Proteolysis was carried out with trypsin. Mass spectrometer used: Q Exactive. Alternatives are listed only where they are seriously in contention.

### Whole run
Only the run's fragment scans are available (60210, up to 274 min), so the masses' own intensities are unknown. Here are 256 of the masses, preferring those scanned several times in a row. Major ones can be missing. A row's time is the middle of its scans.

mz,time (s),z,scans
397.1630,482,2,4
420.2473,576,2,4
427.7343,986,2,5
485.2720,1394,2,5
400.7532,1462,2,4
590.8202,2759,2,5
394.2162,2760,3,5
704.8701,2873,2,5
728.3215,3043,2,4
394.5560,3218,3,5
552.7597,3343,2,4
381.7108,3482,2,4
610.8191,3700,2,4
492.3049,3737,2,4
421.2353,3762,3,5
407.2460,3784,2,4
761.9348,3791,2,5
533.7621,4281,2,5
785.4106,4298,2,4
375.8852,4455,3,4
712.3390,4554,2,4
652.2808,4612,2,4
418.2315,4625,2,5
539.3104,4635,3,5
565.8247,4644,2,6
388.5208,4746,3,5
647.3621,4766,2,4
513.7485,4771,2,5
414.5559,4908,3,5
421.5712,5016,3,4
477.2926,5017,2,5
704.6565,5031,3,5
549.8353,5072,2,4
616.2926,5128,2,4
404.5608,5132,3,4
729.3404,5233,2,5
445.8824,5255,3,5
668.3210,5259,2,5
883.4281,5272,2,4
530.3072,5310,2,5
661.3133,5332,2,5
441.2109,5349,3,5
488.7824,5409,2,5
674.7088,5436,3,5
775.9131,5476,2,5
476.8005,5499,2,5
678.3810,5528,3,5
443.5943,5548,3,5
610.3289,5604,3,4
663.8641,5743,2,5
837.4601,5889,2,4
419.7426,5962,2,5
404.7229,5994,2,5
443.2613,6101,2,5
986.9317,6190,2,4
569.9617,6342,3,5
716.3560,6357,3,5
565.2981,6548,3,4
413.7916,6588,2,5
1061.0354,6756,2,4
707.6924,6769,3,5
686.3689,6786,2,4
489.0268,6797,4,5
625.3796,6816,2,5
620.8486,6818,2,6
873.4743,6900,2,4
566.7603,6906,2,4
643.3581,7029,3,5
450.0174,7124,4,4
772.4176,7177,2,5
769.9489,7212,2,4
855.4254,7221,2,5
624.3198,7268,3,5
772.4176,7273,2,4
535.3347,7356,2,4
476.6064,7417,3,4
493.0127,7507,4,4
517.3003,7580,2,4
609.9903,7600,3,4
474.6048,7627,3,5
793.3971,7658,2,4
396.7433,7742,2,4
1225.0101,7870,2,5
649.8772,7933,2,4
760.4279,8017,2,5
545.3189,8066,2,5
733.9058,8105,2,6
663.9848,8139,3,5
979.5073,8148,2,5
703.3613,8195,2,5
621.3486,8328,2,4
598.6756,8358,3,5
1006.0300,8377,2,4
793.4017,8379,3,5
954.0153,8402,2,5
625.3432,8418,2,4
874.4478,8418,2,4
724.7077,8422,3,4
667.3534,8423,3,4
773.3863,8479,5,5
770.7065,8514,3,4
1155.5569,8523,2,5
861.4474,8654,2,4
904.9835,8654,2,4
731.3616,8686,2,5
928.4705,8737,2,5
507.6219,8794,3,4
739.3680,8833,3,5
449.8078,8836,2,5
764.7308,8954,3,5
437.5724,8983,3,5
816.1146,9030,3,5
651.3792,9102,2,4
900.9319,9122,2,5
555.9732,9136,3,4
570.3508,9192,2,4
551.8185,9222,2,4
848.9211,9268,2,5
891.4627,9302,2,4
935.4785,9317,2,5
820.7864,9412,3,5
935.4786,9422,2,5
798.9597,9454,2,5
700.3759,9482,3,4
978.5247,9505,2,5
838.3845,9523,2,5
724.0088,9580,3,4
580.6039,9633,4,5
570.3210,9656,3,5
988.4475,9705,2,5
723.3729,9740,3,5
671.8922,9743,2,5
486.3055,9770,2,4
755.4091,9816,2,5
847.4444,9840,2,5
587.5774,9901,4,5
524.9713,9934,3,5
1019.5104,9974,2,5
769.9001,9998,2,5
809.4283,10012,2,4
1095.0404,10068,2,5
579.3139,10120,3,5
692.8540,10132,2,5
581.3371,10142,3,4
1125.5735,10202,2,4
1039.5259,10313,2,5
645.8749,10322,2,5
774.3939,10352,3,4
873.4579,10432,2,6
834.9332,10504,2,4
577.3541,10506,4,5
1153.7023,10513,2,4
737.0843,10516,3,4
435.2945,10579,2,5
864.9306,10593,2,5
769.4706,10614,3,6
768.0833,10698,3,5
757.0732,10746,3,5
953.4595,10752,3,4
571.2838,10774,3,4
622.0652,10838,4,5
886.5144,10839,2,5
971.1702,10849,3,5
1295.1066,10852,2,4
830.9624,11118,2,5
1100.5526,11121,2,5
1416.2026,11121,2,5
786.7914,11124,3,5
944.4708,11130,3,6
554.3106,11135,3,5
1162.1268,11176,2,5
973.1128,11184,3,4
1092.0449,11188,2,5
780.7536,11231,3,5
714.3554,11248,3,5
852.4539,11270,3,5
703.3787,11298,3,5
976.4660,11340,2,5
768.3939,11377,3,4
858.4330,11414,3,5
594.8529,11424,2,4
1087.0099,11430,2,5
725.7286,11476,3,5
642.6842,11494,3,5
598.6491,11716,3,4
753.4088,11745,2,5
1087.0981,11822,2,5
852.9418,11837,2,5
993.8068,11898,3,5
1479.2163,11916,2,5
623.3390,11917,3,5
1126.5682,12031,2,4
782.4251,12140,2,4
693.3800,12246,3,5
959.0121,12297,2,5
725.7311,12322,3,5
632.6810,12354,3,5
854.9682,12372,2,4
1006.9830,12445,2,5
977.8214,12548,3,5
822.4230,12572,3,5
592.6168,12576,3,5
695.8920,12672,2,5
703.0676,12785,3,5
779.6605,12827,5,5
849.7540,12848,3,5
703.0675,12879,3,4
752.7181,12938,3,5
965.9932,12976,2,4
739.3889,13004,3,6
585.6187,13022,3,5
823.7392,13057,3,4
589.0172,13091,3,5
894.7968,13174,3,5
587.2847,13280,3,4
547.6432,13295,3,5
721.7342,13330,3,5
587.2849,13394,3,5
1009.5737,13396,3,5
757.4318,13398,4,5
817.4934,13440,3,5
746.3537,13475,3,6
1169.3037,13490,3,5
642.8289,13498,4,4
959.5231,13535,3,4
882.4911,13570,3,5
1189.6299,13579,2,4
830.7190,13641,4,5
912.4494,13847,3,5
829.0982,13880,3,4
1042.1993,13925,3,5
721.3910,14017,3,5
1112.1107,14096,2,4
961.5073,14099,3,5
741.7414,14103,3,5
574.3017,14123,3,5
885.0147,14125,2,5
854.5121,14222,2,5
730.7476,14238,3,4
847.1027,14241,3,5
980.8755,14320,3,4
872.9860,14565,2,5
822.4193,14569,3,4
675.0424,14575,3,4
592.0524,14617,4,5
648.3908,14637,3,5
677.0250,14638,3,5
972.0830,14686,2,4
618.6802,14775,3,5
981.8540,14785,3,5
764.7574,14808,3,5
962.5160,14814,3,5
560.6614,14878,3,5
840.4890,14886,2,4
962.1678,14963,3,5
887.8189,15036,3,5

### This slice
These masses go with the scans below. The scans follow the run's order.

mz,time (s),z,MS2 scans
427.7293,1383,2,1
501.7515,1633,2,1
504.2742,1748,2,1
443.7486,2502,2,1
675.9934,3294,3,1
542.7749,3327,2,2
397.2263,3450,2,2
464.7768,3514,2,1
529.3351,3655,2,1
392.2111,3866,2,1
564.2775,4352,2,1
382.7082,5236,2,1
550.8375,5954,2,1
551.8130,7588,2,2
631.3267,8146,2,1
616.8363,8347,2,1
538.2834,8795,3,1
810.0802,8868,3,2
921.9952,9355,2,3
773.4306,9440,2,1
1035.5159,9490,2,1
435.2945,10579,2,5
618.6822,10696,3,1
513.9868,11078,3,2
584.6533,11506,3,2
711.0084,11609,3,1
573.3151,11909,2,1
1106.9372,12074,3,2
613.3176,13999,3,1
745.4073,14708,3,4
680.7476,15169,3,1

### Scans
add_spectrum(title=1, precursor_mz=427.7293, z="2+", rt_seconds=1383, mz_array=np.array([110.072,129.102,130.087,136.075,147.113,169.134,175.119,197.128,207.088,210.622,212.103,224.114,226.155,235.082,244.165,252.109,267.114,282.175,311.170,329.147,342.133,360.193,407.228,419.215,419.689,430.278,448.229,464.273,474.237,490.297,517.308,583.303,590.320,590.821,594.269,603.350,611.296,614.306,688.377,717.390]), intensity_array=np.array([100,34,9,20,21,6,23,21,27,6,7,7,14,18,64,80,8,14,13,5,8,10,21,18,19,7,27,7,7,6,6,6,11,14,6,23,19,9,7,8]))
Rank 1: HNPVYPK, probability 99%
Peak labels: y1 = 147.113; y2 = 244.165; y3 = 407.228; y5 = 603.350; y6 = 717.390; b2 = 252.109; b4 = 448.229; b5 = 611.296; y1-H2O = 129.102; y1-NH3 = 130.087; y2-H2O = 226.155; b2-NH3 = 235.082; b5-NH3 = 594.269; a2 = 224.114; parent-NH3^2 = 419.215; internal PV-CO = 169.134; internal PV = 197.128; internal NP = 212.103; internal NPV = 311.170; internal PVY = 360.193; internal NPVY = 474.237; H immonium = 110.072; Y immonium = 136.075

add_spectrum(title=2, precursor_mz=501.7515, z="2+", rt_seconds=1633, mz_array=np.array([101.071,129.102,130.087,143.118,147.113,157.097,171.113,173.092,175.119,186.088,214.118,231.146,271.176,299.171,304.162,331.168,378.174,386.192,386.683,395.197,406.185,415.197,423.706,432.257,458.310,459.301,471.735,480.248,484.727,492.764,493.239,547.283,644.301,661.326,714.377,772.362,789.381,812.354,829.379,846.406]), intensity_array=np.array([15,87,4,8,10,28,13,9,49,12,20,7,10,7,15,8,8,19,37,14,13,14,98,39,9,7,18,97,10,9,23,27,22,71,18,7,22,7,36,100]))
Rank 1: (carb)-LGQNDKER, probability 90%
Peak labels: y1 = 175.119; y2 = 304.162; y3 = 432.257; y4 = 547.283; y5 = 661.326; y5^2 = 331.168; y6 = 789.381; y6^2 = 395.197; y7 = 846.406; y7^2 = 423.706; b1 = 157.097; b2 = 214.118; y5-NH3 = 644.301; y6-NH3 = 772.362; y6-H2O^2 = 386.192; y6-NH3^2 = 386.683; y7-NH3 = 829.379; y7-NH3^2 = 415.197; b7-NH3^2 = 406.185; a1 = 129.102; parent-NH3^2 = 493.239; internal GQ = 186.088; Q immonium = 101.071

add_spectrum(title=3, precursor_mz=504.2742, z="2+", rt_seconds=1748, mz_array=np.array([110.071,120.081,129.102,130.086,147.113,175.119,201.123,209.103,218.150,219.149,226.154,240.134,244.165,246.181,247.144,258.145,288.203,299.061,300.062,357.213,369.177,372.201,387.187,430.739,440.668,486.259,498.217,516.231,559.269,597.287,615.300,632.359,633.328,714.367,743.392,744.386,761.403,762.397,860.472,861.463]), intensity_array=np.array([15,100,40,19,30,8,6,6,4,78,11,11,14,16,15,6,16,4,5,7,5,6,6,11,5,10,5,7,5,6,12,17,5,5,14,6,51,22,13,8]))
Rank 1: FVESLGVEK, probability 75%; FVKEEVEK, probability 10%
Peak labels (top candidate): y1 = 147.113; y6 = 632.359; y7 = 761.403; y8 = 860.472; y8^2 = 430.739; b2 = 247.144; b6 = 633.328; y1-H2O = 129.102; y1-NH3 = 130.086; y2-H2O = 258.145; y3-H2O = 357.213; y7-H2O = 743.392; y7-H2O^2 = 372.201; a2 = 219.149; internal SL = 201.123; internal ESLG = 387.187; F immonium = 120.081

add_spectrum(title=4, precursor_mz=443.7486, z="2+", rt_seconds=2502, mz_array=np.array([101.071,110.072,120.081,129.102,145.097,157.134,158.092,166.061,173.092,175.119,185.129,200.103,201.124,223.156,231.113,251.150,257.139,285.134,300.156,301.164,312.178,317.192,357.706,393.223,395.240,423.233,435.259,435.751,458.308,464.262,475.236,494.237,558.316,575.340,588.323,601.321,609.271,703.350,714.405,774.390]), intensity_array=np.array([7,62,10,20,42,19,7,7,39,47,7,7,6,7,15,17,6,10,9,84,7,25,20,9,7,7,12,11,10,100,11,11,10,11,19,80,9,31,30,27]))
Rank 1: TALHFAAR, probability 99%
Peak labels: y1 = 175.119; y3 = 317.192; y4 = 464.262; y5 = 601.321; y5^2 = 301.164; y6 = 714.405; y6^2 = 357.706; y7^2 = 393.223; b2 = 173.092; b4 = 423.233; y1-NH3 = 158.092; a2 = 145.097; a4 = 395.240; internal AL-CO = 157.134; internal AL = 185.129; internal LH-CO = 223.156; internal LH = 251.150; internal HF-CO = 257.139; internal HF = 285.134; H immonium = 110.072; F immonium = 120.081

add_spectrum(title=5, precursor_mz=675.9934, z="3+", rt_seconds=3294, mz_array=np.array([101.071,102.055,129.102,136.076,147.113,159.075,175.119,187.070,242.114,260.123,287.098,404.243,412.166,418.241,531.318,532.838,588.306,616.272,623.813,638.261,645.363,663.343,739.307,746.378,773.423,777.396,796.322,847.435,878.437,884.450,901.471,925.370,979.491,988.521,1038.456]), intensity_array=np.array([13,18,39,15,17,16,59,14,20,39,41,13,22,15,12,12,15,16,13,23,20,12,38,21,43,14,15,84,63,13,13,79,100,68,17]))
Rank 1: HE(me)MPETGELSQQNIKDR, probability 80%; HEMPE(me)TGELSQQNIKDR, probability 5%
Peak labels (top candidate): y1 = 175.119; y3 = 418.241; y4 = 531.318; y5 = 645.363; y6 = 773.423; y7 = 901.471; y8 = 988.521; b3 = 412.166; b5 = 638.261; b6 = 739.307; b7 = 796.322; b8 = 925.370; b9 = 1038.456; y7-NH3 = 884.450; internal TG = 159.075; internal GE = 187.070; Q immonium = 101.071; E immonium = 102.055

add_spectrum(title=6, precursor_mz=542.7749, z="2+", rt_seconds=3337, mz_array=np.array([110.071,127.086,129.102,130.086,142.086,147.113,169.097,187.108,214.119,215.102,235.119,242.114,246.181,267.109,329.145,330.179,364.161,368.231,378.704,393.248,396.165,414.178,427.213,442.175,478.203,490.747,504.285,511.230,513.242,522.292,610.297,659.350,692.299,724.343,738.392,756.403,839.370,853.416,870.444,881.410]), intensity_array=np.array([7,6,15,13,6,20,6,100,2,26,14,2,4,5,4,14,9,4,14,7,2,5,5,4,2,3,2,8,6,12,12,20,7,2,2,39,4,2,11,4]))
Rank 1: DVNPHEFVK, probability 99%
Peak labels: y1 = 147.113; y2 = 246.181; y3 = 393.248; y4 = 522.292; y5 = 659.350; y5^2 = 330.179; y6 = 756.403; y6^2 = 378.704; y7 = 870.444; b2 = 215.102; b3 = 329.145; b6 = 692.299; b7 = 839.370; y1-H2O = 129.102; y1-NH3 = 130.086; y4-H2O = 504.285; y6-H2O = 738.392; y7-NH3 = 853.416; y7-NH3^2 = 427.213; a2 = 187.108; internal VN = 214.119; internal PH = 235.119; internal HE = 267.109; internal PHE = 364.161; internal HEF-H2O = 396.165; internal HEF = 414.178; internal NPHE = 478.203; internal PHEF = 511.230; internal HEFV = 513.242; internal PHEFV = 610.297; H immonium = 110.071

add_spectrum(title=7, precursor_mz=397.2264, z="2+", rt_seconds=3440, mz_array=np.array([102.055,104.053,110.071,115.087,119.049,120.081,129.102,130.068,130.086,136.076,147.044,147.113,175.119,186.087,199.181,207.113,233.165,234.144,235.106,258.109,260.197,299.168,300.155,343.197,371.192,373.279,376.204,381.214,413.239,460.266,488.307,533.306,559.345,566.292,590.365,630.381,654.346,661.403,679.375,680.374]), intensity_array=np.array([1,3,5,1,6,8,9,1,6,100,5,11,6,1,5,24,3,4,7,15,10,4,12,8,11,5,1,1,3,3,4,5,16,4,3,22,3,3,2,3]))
Rank 1: YAADLIK, probability 95%
Peak labels: y1 = 147.113; y2 = 260.197; y3 = 373.279; y4 = 488.307; y5 = 559.345; y6 = 630.381; b2 = 235.106; y1-H2O = 129.102; y1-NH3 = 130.086; a2 = 207.113; internal AAD = 258.109; internal ADL = 300.155; internal AADL = 371.192; internal ADLI = 413.239; Y immonium = 136.076

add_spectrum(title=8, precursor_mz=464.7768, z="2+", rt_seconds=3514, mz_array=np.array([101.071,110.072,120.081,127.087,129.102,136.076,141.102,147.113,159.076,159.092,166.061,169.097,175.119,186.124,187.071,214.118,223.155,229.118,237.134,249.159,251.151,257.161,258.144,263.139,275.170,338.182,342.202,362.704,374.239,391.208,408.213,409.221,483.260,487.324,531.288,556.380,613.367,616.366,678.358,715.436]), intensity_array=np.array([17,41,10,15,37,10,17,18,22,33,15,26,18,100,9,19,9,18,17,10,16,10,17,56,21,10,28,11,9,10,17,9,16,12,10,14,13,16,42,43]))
Rank 1: NVVELVQK, probability 99%
Peak labels: y1 = 147.113; y2 = 275.170; y3 = 374.239; y4 = 487.324; y5 = 616.366; y6 = 715.436; b2 = 214.118; y1-H2O = 129.102; y2-H2O = 257.161; y2-NH3 = 258.144; a2 = 186.124; internal VEL = 342.202; Q immonium = 101.071

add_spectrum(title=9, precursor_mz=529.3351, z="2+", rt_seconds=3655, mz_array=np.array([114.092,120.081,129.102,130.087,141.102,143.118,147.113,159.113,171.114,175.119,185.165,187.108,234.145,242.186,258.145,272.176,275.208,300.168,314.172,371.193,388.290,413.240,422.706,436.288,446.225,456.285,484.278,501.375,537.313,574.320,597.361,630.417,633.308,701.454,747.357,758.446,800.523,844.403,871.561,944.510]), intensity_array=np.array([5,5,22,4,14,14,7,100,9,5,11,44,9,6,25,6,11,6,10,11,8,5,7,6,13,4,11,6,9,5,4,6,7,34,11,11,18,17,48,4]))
Rank 1: SVAVAEIIKK, probability 99%
Peak labels: y1 = 147.113; y2 = 275.208; y3 = 388.290; y4 = 501.375; y5 = 630.417; y6 = 701.454; y7 = 800.523; y8 = 871.561; y8^2 = 436.288; b2 = 187.108; b3 = 258.145; b9^2 = 456.285; y1-H2O = 129.102; y1-NH3 = 130.087; a2 = 159.113; internal VA-CO = 143.118; internal VA = 171.114; internal IK = 242.186; internal AEI = 314.172; internal AVAE = 371.193; internal VAEI = 413.240

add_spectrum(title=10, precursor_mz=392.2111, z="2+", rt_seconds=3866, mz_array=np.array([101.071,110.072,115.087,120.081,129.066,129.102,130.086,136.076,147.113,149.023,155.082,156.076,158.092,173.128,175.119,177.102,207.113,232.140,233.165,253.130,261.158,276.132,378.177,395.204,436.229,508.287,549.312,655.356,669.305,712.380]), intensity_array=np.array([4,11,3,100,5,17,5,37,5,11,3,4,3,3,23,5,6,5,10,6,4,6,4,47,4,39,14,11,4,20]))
Rank 1: AGFLYGR, probability 95%; AGFIYGR, probability 5%
Peak labels (top candidate): y1 = 175.119; y2 = 232.140; y3 = 395.204; y4 = 508.287; y5 = 655.356; y6 = 712.380; b2 = 129.066; b3 = 276.132; y1-NH3 = 158.092; y3-NH3 = 378.177; a2 = 101.071; internal FL-CO = 233.165; internal FL = 261.158; F immonium = 120.081; Y immonium = 136.076

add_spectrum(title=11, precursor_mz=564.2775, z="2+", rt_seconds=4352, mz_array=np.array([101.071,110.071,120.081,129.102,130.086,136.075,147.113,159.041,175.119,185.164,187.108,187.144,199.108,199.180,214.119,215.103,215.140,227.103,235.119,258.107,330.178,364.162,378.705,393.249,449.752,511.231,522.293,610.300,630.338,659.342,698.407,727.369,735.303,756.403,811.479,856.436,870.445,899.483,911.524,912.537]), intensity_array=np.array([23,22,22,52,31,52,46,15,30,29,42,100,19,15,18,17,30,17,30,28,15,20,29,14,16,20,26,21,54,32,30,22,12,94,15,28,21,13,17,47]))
Against scan 6, this peptide measures about 43.01 Da heavier. The peaks in common include that scan's y1, y3, y4, y5^2, y6, y6^2 and y7. Shifted by that mass: that scan's b2 to 258.107, b6 to 735.303.
Rank 1: (carb)-DVNPHEFVK, probability 85%
Peak labels: y1 = 147.113; y3 = 393.249; y4 = 522.293; y5^2 = 330.178; y6 = 756.403; y6^2 = 378.705; y7 = 870.445; b1 = 159.041; b2 = 258.107; b6 = 735.303; y1-H2O = 129.102; y1-NH3 = 130.086; internal PHE = 364.162; internal PHEF = 511.231; internal PHEFV = 610.300; H immonium = 110.071; F immonium = 120.081

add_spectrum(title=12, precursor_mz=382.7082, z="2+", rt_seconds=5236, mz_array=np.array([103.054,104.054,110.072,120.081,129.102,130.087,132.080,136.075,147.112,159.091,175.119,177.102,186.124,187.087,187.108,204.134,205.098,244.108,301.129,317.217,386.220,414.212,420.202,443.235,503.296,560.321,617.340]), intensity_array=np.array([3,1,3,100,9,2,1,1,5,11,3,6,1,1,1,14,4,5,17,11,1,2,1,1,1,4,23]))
Rank 1: FGGWLGK, probability 99%
Peak labels: y1 = 147.112; y2 = 204.134; y3 = 317.217; y4 = 503.296; y5 = 560.321; y6 = 617.340; b2 = 205.098; y1-H2O = 129.102; y1-NH3 = 130.087; y2-H2O = 186.124; y2-NH3 = 187.108; b2-H2O = 187.087; b3-H2O = 244.108; a2 = 177.102; internal GGW = 301.129; internal GGWL = 414.212; F immonium = 120.081; W immonium = 159.091

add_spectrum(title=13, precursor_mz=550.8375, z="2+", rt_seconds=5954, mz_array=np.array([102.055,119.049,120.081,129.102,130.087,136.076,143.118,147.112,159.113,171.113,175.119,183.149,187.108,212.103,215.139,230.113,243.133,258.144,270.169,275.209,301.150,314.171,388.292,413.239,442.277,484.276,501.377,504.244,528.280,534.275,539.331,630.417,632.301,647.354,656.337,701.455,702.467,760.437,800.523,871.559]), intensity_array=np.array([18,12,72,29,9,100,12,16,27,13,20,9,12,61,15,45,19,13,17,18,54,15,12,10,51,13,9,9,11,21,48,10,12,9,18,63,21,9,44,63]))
Compared with scan 9, the neutral mass is about 43.00 Da heavier. Shared peaks include that scan's y1, y2, y3, y4, y5, y6, y7 and y8. Moved by the same mass: scan 9's b2 to 230.113, b3 to 301.150.
Rank 1: (carb)-SVAVAEIIKK, probability 90%
Peak labels: y1 = 147.112; y2 = 275.209; y3 = 388.292; y4 = 501.377; y5 = 630.417; y6 = 701.455; y7 = 800.523; y8 = 871.559; b2 = 230.113; b3 = 301.150; y1-H2O = 129.102; y1-NH3 = 130.087; b2-H2O = 212.103; internal AEI = 314.171; internal VAEI = 413.239; E immonium = 102.055

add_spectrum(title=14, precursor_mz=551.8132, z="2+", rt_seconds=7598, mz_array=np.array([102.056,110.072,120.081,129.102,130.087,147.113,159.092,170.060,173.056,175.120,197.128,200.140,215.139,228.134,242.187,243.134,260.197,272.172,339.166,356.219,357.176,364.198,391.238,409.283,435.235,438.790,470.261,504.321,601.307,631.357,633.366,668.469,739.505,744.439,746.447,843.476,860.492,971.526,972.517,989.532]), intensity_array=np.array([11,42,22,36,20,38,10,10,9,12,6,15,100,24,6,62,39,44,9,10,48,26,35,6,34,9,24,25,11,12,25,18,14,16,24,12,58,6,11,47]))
Rank 1: IENLELMLK, probability 99%
Peak labels: y1 = 147.113; y2 = 260.197; y3 = 391.238; y4 = 504.321; y5 = 633.366; y6 = 746.447; y7 = 860.492; y8 = 989.532; b2 = 243.134; b3 = 357.176; b4 = 470.261; y1-H2O = 129.102; y1-NH3 = 130.087; y2-H2O = 242.187; y8-H2O = 971.526; b3-H2O = 339.166; a2 = 215.139; internal NL-CO = 200.140; internal NL = 228.134; internal LEL = 356.219; E immonium = 102.056

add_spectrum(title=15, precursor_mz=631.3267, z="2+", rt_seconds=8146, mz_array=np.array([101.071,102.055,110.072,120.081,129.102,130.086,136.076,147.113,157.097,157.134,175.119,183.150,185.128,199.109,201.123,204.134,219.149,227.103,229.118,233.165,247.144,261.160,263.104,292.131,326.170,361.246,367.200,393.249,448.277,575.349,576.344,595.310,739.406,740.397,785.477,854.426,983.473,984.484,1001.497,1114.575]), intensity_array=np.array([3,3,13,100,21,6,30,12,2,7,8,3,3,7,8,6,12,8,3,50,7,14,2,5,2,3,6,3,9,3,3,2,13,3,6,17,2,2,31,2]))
Rank 1: FLFDYQSTLK, probability 99%
Peak labels: y1 = 147.113; y3 = 361.246; y4 = 448.277; y6 = 739.406; y7 = 854.426; y8 = 1001.497; y9 = 1114.575; b2 = 261.160; y1-H2O = 129.102; y1-NH3 = 130.086; a2 = 233.165; internal FD = 263.104; internal YQ = 292.131; Q immonium = 101.071; F immonium = 120.081; Y immonium = 136.076

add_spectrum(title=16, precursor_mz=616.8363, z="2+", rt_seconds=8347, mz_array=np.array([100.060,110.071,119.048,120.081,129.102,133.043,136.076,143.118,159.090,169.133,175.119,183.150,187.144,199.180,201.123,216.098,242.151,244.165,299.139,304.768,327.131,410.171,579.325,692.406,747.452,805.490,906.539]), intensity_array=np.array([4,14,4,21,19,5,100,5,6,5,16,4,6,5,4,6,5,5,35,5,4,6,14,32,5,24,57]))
Rank 1: YYTIIQLYR, probability 99%
Peak labels: y1 = 175.119; y4 = 579.325; y5 = 692.406; y6 = 805.490; y7 = 906.539; b2 = 327.131; b3-H2O = 410.171; a2 = 299.139; internal IQ = 242.151; Y immonium = 136.076

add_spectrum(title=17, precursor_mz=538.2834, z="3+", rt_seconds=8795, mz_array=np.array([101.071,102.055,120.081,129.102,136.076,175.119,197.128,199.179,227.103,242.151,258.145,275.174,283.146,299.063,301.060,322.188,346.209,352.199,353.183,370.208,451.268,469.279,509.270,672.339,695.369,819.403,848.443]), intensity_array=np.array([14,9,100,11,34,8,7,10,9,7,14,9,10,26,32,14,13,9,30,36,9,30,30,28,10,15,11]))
Rank 1: QIQVPEVFYYAQK, probability 99%
Peak labels: y2 = 275.174; y3 = 346.209; y4 = 509.270; y5 = 672.339; y6 = 819.403; b2 = 242.151; b3 = 370.208; b4 = 469.279; b6 = 695.369; y1-H2O = 129.102; y2-NH3 = 258.145; b3-H2O = 352.199; b3-NH3 = 353.183; b4-H2O = 451.268; a1 = 101.071; internal VP = 197.128; internal PE = 227.103; E immonium = 102.055; F immonium = 120.081; Y immonium = 136.076

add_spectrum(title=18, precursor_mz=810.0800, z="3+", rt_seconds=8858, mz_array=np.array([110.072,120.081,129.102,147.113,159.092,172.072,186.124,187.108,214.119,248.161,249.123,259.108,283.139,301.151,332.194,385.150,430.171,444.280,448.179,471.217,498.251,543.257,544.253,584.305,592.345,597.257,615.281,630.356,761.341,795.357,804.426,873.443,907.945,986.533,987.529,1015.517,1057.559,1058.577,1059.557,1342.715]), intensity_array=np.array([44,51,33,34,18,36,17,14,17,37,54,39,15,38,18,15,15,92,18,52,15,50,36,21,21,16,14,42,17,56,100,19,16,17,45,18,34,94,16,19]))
Rank 1: VSNVTIWGNHSTTQVPDFLNAK, probability 90%
Peak labels: y1 = 147.113; y3 = 332.194; y5 = 592.345; y7 = 804.426; y16^2 = 907.945; b2 = 187.108; b3 = 301.151; y1-H2O = 129.102; b3-H2O = 283.139; H immonium = 110.072; F immonium = 120.081; W immonium = 159.092

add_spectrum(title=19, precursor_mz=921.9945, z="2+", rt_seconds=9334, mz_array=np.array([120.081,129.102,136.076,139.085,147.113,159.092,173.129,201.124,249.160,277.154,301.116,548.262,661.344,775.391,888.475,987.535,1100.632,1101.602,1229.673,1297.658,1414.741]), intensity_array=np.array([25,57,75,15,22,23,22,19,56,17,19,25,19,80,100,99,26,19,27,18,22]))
Rank 1: unassigned

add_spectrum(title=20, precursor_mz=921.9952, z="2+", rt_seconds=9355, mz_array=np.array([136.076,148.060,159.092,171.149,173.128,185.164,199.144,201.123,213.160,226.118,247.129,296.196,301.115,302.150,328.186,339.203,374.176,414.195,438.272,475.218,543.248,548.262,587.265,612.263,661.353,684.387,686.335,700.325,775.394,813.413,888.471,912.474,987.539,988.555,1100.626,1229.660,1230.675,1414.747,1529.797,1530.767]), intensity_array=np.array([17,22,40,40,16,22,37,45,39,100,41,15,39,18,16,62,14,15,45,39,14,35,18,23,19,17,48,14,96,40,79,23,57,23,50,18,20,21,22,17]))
Rank 1: unassigned

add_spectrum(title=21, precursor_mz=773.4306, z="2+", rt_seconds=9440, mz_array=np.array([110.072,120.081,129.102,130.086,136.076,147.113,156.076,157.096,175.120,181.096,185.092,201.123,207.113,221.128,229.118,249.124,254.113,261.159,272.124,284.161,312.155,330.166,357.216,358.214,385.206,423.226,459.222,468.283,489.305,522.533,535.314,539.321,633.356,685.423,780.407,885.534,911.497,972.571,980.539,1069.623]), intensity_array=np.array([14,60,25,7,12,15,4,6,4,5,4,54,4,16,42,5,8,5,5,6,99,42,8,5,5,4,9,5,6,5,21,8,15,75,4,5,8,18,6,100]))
Rank 1: DLTFPSSIPVSLAAK, probability 99%
Peak labels: y1 = 147.113; y5 = 489.305; y7 = 685.423; y9 = 885.534; y10 = 972.571; y11 = 1069.623; y11^2 = 535.314; b2 = 229.118; b3 = 330.166; y1-H2O = 129.102; y1-NH3 = 130.086; b3-H2O = 312.155; b4-H2O = 459.222; a2 = 201.123; internal PS-CO = 157.096; internal PS = 185.092; internal TF-CO = 221.128; internal TF = 249.124; internal PSS-H2O = 254.113; internal PSS = 272.124; internal PVS = 284.161; internal PSSI = 385.206; internal PVSLA = 468.283; internal PVSLAA = 539.321; F immonium = 120.081

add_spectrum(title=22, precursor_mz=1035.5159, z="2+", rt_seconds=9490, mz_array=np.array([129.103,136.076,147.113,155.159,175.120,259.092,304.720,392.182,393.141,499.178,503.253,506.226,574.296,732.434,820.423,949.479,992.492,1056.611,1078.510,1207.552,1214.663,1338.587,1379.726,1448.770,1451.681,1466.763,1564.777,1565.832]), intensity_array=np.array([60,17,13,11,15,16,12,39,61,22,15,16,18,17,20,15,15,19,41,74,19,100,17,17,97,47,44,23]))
Rank 1: VKDYLLMEEEFVAAQER, probability 95%
Peak labels: y1 = 175.120; y4 = 503.253; y5 = 574.296; y7 = 820.423; y8 = 949.479; y9 = 1078.510; y10 = 1207.552; y11 = 1338.587; y12 = 1451.681; y13 = 1564.777; b6 = 732.434; internal EE = 259.092; internal DYL = 392.182; Y immonium = 136.076

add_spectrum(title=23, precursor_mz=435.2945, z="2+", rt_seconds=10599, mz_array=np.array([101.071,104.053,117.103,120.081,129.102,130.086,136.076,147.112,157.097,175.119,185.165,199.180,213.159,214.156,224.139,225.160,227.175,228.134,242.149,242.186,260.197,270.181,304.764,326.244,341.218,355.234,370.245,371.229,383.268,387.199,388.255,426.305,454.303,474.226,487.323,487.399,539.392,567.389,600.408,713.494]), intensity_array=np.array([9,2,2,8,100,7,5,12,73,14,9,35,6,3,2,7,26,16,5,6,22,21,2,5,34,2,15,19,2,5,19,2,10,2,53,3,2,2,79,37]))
Rank 1: (carb)-LLLLNLK, probability 15%; (carb)-LILLNLK, probability 15%; (carb)-LLILNLK, probability 15%; (carb)-ILILNLK, probability 15%
Peak labels (top candidate): y1 = 147.112; y2 = 260.197; y4 = 487.323; y5 = 600.408; y6 = 713.494; b1 = 157.097; b2 = 270.181; b3 = 383.268; y1-NH3 = 130.086; a1 = 129.102; a2 = 242.186; internal LL-CO = 199.180; internal LL = 227.175; internal LN = 228.134; internal LLN = 341.218; internal LLLN = 454.303

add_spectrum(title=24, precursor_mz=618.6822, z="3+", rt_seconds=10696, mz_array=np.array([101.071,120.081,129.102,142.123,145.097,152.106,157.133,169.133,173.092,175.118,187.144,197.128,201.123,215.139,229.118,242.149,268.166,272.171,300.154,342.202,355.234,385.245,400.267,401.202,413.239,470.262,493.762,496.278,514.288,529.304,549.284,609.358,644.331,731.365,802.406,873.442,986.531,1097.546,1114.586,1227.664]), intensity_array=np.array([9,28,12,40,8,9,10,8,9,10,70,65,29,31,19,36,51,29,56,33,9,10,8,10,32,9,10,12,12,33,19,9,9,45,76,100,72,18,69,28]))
Rank 1: LTALDLIQLAASDEKPR, probability 99%
Peak labels: y1 = 175.118; y2 = 272.171; y3 = 400.267; y4 = 529.304; y5 = 644.331; y6 = 731.365; y7 = 802.406; y8 = 873.442; y9 = 986.531; y9^2 = 493.762; y10 = 1114.586; y11 = 1227.664; b2 = 215.139; b5 = 514.288; y10-NH3 = 1097.546; y10-NH3^2 = 549.284; b2-H2O = 197.128; b3-H2O = 268.166; b5-H2O = 496.278; b6-H2O = 609.358; a2 = 187.144; internal TA-CO = 145.097; internal TA = 173.092; internal LD-CO = 201.123; internal LD = 229.118; internal IQ = 242.149; internal ALD = 300.154; internal LDL = 342.202; internal LIQ = 355.234; internal TALD = 401.202; internal ALDL = 413.239; internal DLIQ = 470.262; Q immonium = 101.071

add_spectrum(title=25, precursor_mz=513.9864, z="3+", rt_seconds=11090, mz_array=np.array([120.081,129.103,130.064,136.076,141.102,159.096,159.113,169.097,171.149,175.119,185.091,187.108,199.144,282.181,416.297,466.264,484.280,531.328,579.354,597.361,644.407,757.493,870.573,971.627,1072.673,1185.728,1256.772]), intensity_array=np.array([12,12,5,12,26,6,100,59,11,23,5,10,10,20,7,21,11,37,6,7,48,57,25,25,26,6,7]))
Rank 1: no peptide assigned

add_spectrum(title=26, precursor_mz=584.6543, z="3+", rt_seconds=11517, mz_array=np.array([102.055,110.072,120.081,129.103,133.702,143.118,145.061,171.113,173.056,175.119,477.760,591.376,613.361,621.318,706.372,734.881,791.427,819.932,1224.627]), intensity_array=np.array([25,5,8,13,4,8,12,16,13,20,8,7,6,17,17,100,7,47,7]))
Rank 1: LGIGGLSAEFTDIFRR, probability 99%
Peak labels: y1 = 175.119; y4 = 591.376; y7^2 = 477.760; y10^2 = 621.318; y12^2 = 706.372; y13^2 = 734.881; y14^2 = 791.427; y15^2 = 819.932; b2 = 171.113; a2 = 143.118; E immonium = 102.055; F immonium = 120.081

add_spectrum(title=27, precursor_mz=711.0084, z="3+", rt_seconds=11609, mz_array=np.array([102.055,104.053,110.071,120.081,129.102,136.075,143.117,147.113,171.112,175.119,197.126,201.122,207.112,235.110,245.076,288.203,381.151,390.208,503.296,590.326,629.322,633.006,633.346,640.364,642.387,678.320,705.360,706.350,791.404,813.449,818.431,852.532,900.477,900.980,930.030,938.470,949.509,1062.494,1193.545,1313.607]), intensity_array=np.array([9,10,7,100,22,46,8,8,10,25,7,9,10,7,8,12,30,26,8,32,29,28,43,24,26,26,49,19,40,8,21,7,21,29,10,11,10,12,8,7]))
Rank 1: (carb)-EHAPSIIFMDEIDSIGSAR, probability 75%
Peak labels: y1 = 175.119; y4 = 390.208; y5 = 503.296; y6 = 590.326; y7 = 705.360; y8 = 818.431; y10 = 1062.494; y11 = 1193.545; b3 = 381.151; b6 = 678.320; b7 = 791.404; b8 = 938.470; internal IG-CO = 143.117; internal IG = 171.112; internal SI = 201.122; internal DE = 245.076; E immonium = 102.055; M immonium = 104.053; H immonium = 110.071; F immonium = 120.081

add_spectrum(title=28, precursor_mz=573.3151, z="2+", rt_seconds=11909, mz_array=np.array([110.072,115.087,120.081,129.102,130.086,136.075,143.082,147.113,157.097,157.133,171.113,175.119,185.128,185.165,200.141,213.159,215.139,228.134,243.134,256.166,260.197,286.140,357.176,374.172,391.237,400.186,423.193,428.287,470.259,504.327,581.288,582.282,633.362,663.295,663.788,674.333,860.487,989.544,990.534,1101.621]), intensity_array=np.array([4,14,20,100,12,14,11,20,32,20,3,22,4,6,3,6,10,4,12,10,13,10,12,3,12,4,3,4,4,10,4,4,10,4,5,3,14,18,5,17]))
Compared with scan 14, the neutral mass is about 43.00 Da heavier. Shared peaks include that scan's y1, y2, y3, y4, y5, y7 and y8. Shifted by that mass: that scan's b2 to 286.140, b3 to 400.186.
Rank 1: (carb)-IENLELMLK, probability 85%
Peak labels: y1 = 147.113; y2 = 260.197; y3 = 391.237; y4 = 504.327; y5 = 633.362; y7 = 860.487; y8 = 989.544; b1 = 157.097; b2 = 286.140; b3 = 400.186; y1-NH3 = 130.086; a1 = 129.102; internal NL-CO = 200.141; internal LE-CO = 215.139; internal NL = 228.134; internal LE = 243.134; internal ENL = 357.176; internal ELM = 374.172; internal NLEL = 470.259

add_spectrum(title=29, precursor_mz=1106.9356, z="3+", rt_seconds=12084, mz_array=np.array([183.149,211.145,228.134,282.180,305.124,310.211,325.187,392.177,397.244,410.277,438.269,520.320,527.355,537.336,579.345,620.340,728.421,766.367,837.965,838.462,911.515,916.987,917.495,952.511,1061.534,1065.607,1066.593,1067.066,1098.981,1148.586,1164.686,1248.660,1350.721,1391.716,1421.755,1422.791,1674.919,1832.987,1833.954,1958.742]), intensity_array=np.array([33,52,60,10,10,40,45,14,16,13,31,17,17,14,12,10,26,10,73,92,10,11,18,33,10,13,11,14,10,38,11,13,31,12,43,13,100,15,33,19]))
Rank 1: LNPLVSSLSLYDIAGTPGVAADVSHINSPALVK, probability 90%
Peak labels: y5 = 527.355; y7 = 728.421; y10 = 1065.607; y11 = 1164.686; y13 = 1350.721; y14 = 1421.755; y17 = 1674.919; y17^2 = 837.965; y19 = 1832.987; y19^2 = 916.987; y20^2 = 952.511; y28^2 = 1391.716; b2 = 228.134; b3 = 325.187; b4 = 438.269; b5 = 537.336; b9 = 911.515; b5-NH3 = 520.320; a4 = 410.277; internal PL-CO = 183.149; internal PL = 211.145; internal PAL = 282.180; internal PLV = 310.211; internal LYD = 392.177; internal PLVS = 397.244; y17^2 13C = 838.462; y19^2 13C = 917.495

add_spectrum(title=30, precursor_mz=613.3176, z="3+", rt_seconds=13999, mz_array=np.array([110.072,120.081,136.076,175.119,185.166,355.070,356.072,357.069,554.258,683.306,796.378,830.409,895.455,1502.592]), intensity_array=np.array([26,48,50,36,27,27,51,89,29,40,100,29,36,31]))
Rank 1: C(cam)LATELAALVLESYER, probability 90%
Peak labels: y1 = 175.119; y4 = 554.258; y5 = 683.306; y6 = 796.378; y7 = 895.455; b8 = 830.409; Y immonium = 136.076

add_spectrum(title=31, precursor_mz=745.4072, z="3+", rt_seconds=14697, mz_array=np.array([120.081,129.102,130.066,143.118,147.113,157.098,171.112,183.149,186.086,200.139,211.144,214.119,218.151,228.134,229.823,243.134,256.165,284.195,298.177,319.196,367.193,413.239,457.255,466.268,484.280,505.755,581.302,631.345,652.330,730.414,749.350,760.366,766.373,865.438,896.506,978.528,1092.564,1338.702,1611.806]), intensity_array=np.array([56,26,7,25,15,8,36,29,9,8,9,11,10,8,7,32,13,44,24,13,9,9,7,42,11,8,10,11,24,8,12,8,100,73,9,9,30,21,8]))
Rank 1: GLIEPISSVFVNLVNADFTAK, probability 99%
Peak labels: y1 = 147.113; y2 = 218.151; y3 = 319.196; y4 = 466.268; y6 = 652.330; y7 = 766.373; y8 = 865.438; y9 = 978.528; y10 = 1092.564; y12 = 1338.702; b2 = 171.112; b3 = 284.195; b4 = 413.239; b9 = 896.506; y1-H2O = 129.102; y2-H2O = 200.139; y7-NH3 = 749.350; a2 = 143.118; internal PI-CO = 183.149; internal NA = 186.086; internal PI = 211.144; internal VN = 214.119; internal NL = 228.134; internal IE = 243.134; internal PIS = 298.177; internal PISSV = 484.280; internal PISSVF = 631.345; F immonium = 120.081

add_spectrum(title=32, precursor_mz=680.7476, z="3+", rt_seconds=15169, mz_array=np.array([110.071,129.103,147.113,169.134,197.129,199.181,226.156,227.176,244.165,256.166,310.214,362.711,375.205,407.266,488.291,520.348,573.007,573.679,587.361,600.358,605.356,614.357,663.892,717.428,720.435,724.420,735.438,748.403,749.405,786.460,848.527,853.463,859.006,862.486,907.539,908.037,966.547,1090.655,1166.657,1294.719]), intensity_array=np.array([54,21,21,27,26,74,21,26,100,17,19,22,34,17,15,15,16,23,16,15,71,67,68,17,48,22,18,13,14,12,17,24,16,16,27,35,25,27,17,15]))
Rank 1: LLPPIVLQSILEHVIMPK, probability 99%
Peak labels: y1 = 147.113; y2 = 244.165; y3 = 375.205; y4 = 488.291; y5 = 587.361; y6 = 724.420; y6^2 = 362.711; y7 = 853.463; y8 = 966.547; y10 = 1166.657; y11 = 1294.719; y15^2 = 859.006; y15^3 = 573.007; y16^2 = 907.539; y16^3 = 605.356; b2 = 227.176; y1-H2O = 129.103; y2-H2O = 226.156; a2 = 199.181; internal PIV = 310.214; internal PPIV = 407.266; internal PPIVL = 520.348; H immonium = 110.071; y16^2 13C = 908.037

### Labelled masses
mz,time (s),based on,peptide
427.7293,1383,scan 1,HNPVYPK
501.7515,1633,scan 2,(carb)-LGQNDKER
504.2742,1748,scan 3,FVESLGVEK (uncertain)
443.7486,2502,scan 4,TALHFAAR
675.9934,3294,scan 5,HE(me)MPETGELSQQNIKDR (site uncertain)
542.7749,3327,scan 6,DVNPHEFVK
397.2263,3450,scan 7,YAADLIK
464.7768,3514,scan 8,NVVELVQK
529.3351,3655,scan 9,SVAVAEIIKK
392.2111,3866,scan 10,AGFLYGR
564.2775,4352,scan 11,(carb)-DVNPHEFVK
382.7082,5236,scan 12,FGGWLGK
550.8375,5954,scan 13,(carb)-SVAVAEIIKK
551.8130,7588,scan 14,IENLELMLK
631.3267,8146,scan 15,FLFDYQSTLK
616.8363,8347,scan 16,YYTIIQLYR
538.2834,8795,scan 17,QIQVPEVFYYAQK
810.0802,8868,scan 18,VSNVTIWGNHSTTQVPDFLNAK
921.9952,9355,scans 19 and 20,not assigned
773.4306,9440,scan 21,DLTFPSSIPVSLAAK
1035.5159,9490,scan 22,VKDYLLMEEEFVAAQER
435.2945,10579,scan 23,(carb)-LLLLNLK (only a guess)
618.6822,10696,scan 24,LTALDLIQLAASDEKPR
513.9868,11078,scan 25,not assigned
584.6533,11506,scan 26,LGIGGLSAEFTDIFRR
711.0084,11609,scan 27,(carb)-EHAPSIIFMDEIDSIGSAR (uncertain)
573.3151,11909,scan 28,(carb)-IENLELMLK
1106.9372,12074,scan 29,LNPLVSSLSLYDIAGTPGVAADVSHINSPALVK
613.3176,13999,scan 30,C(cam)LATELAALVLESYER
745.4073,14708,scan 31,GLIEPISSVFVNLVNADFTAK
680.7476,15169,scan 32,LLPPIVLQSILEHVIMPK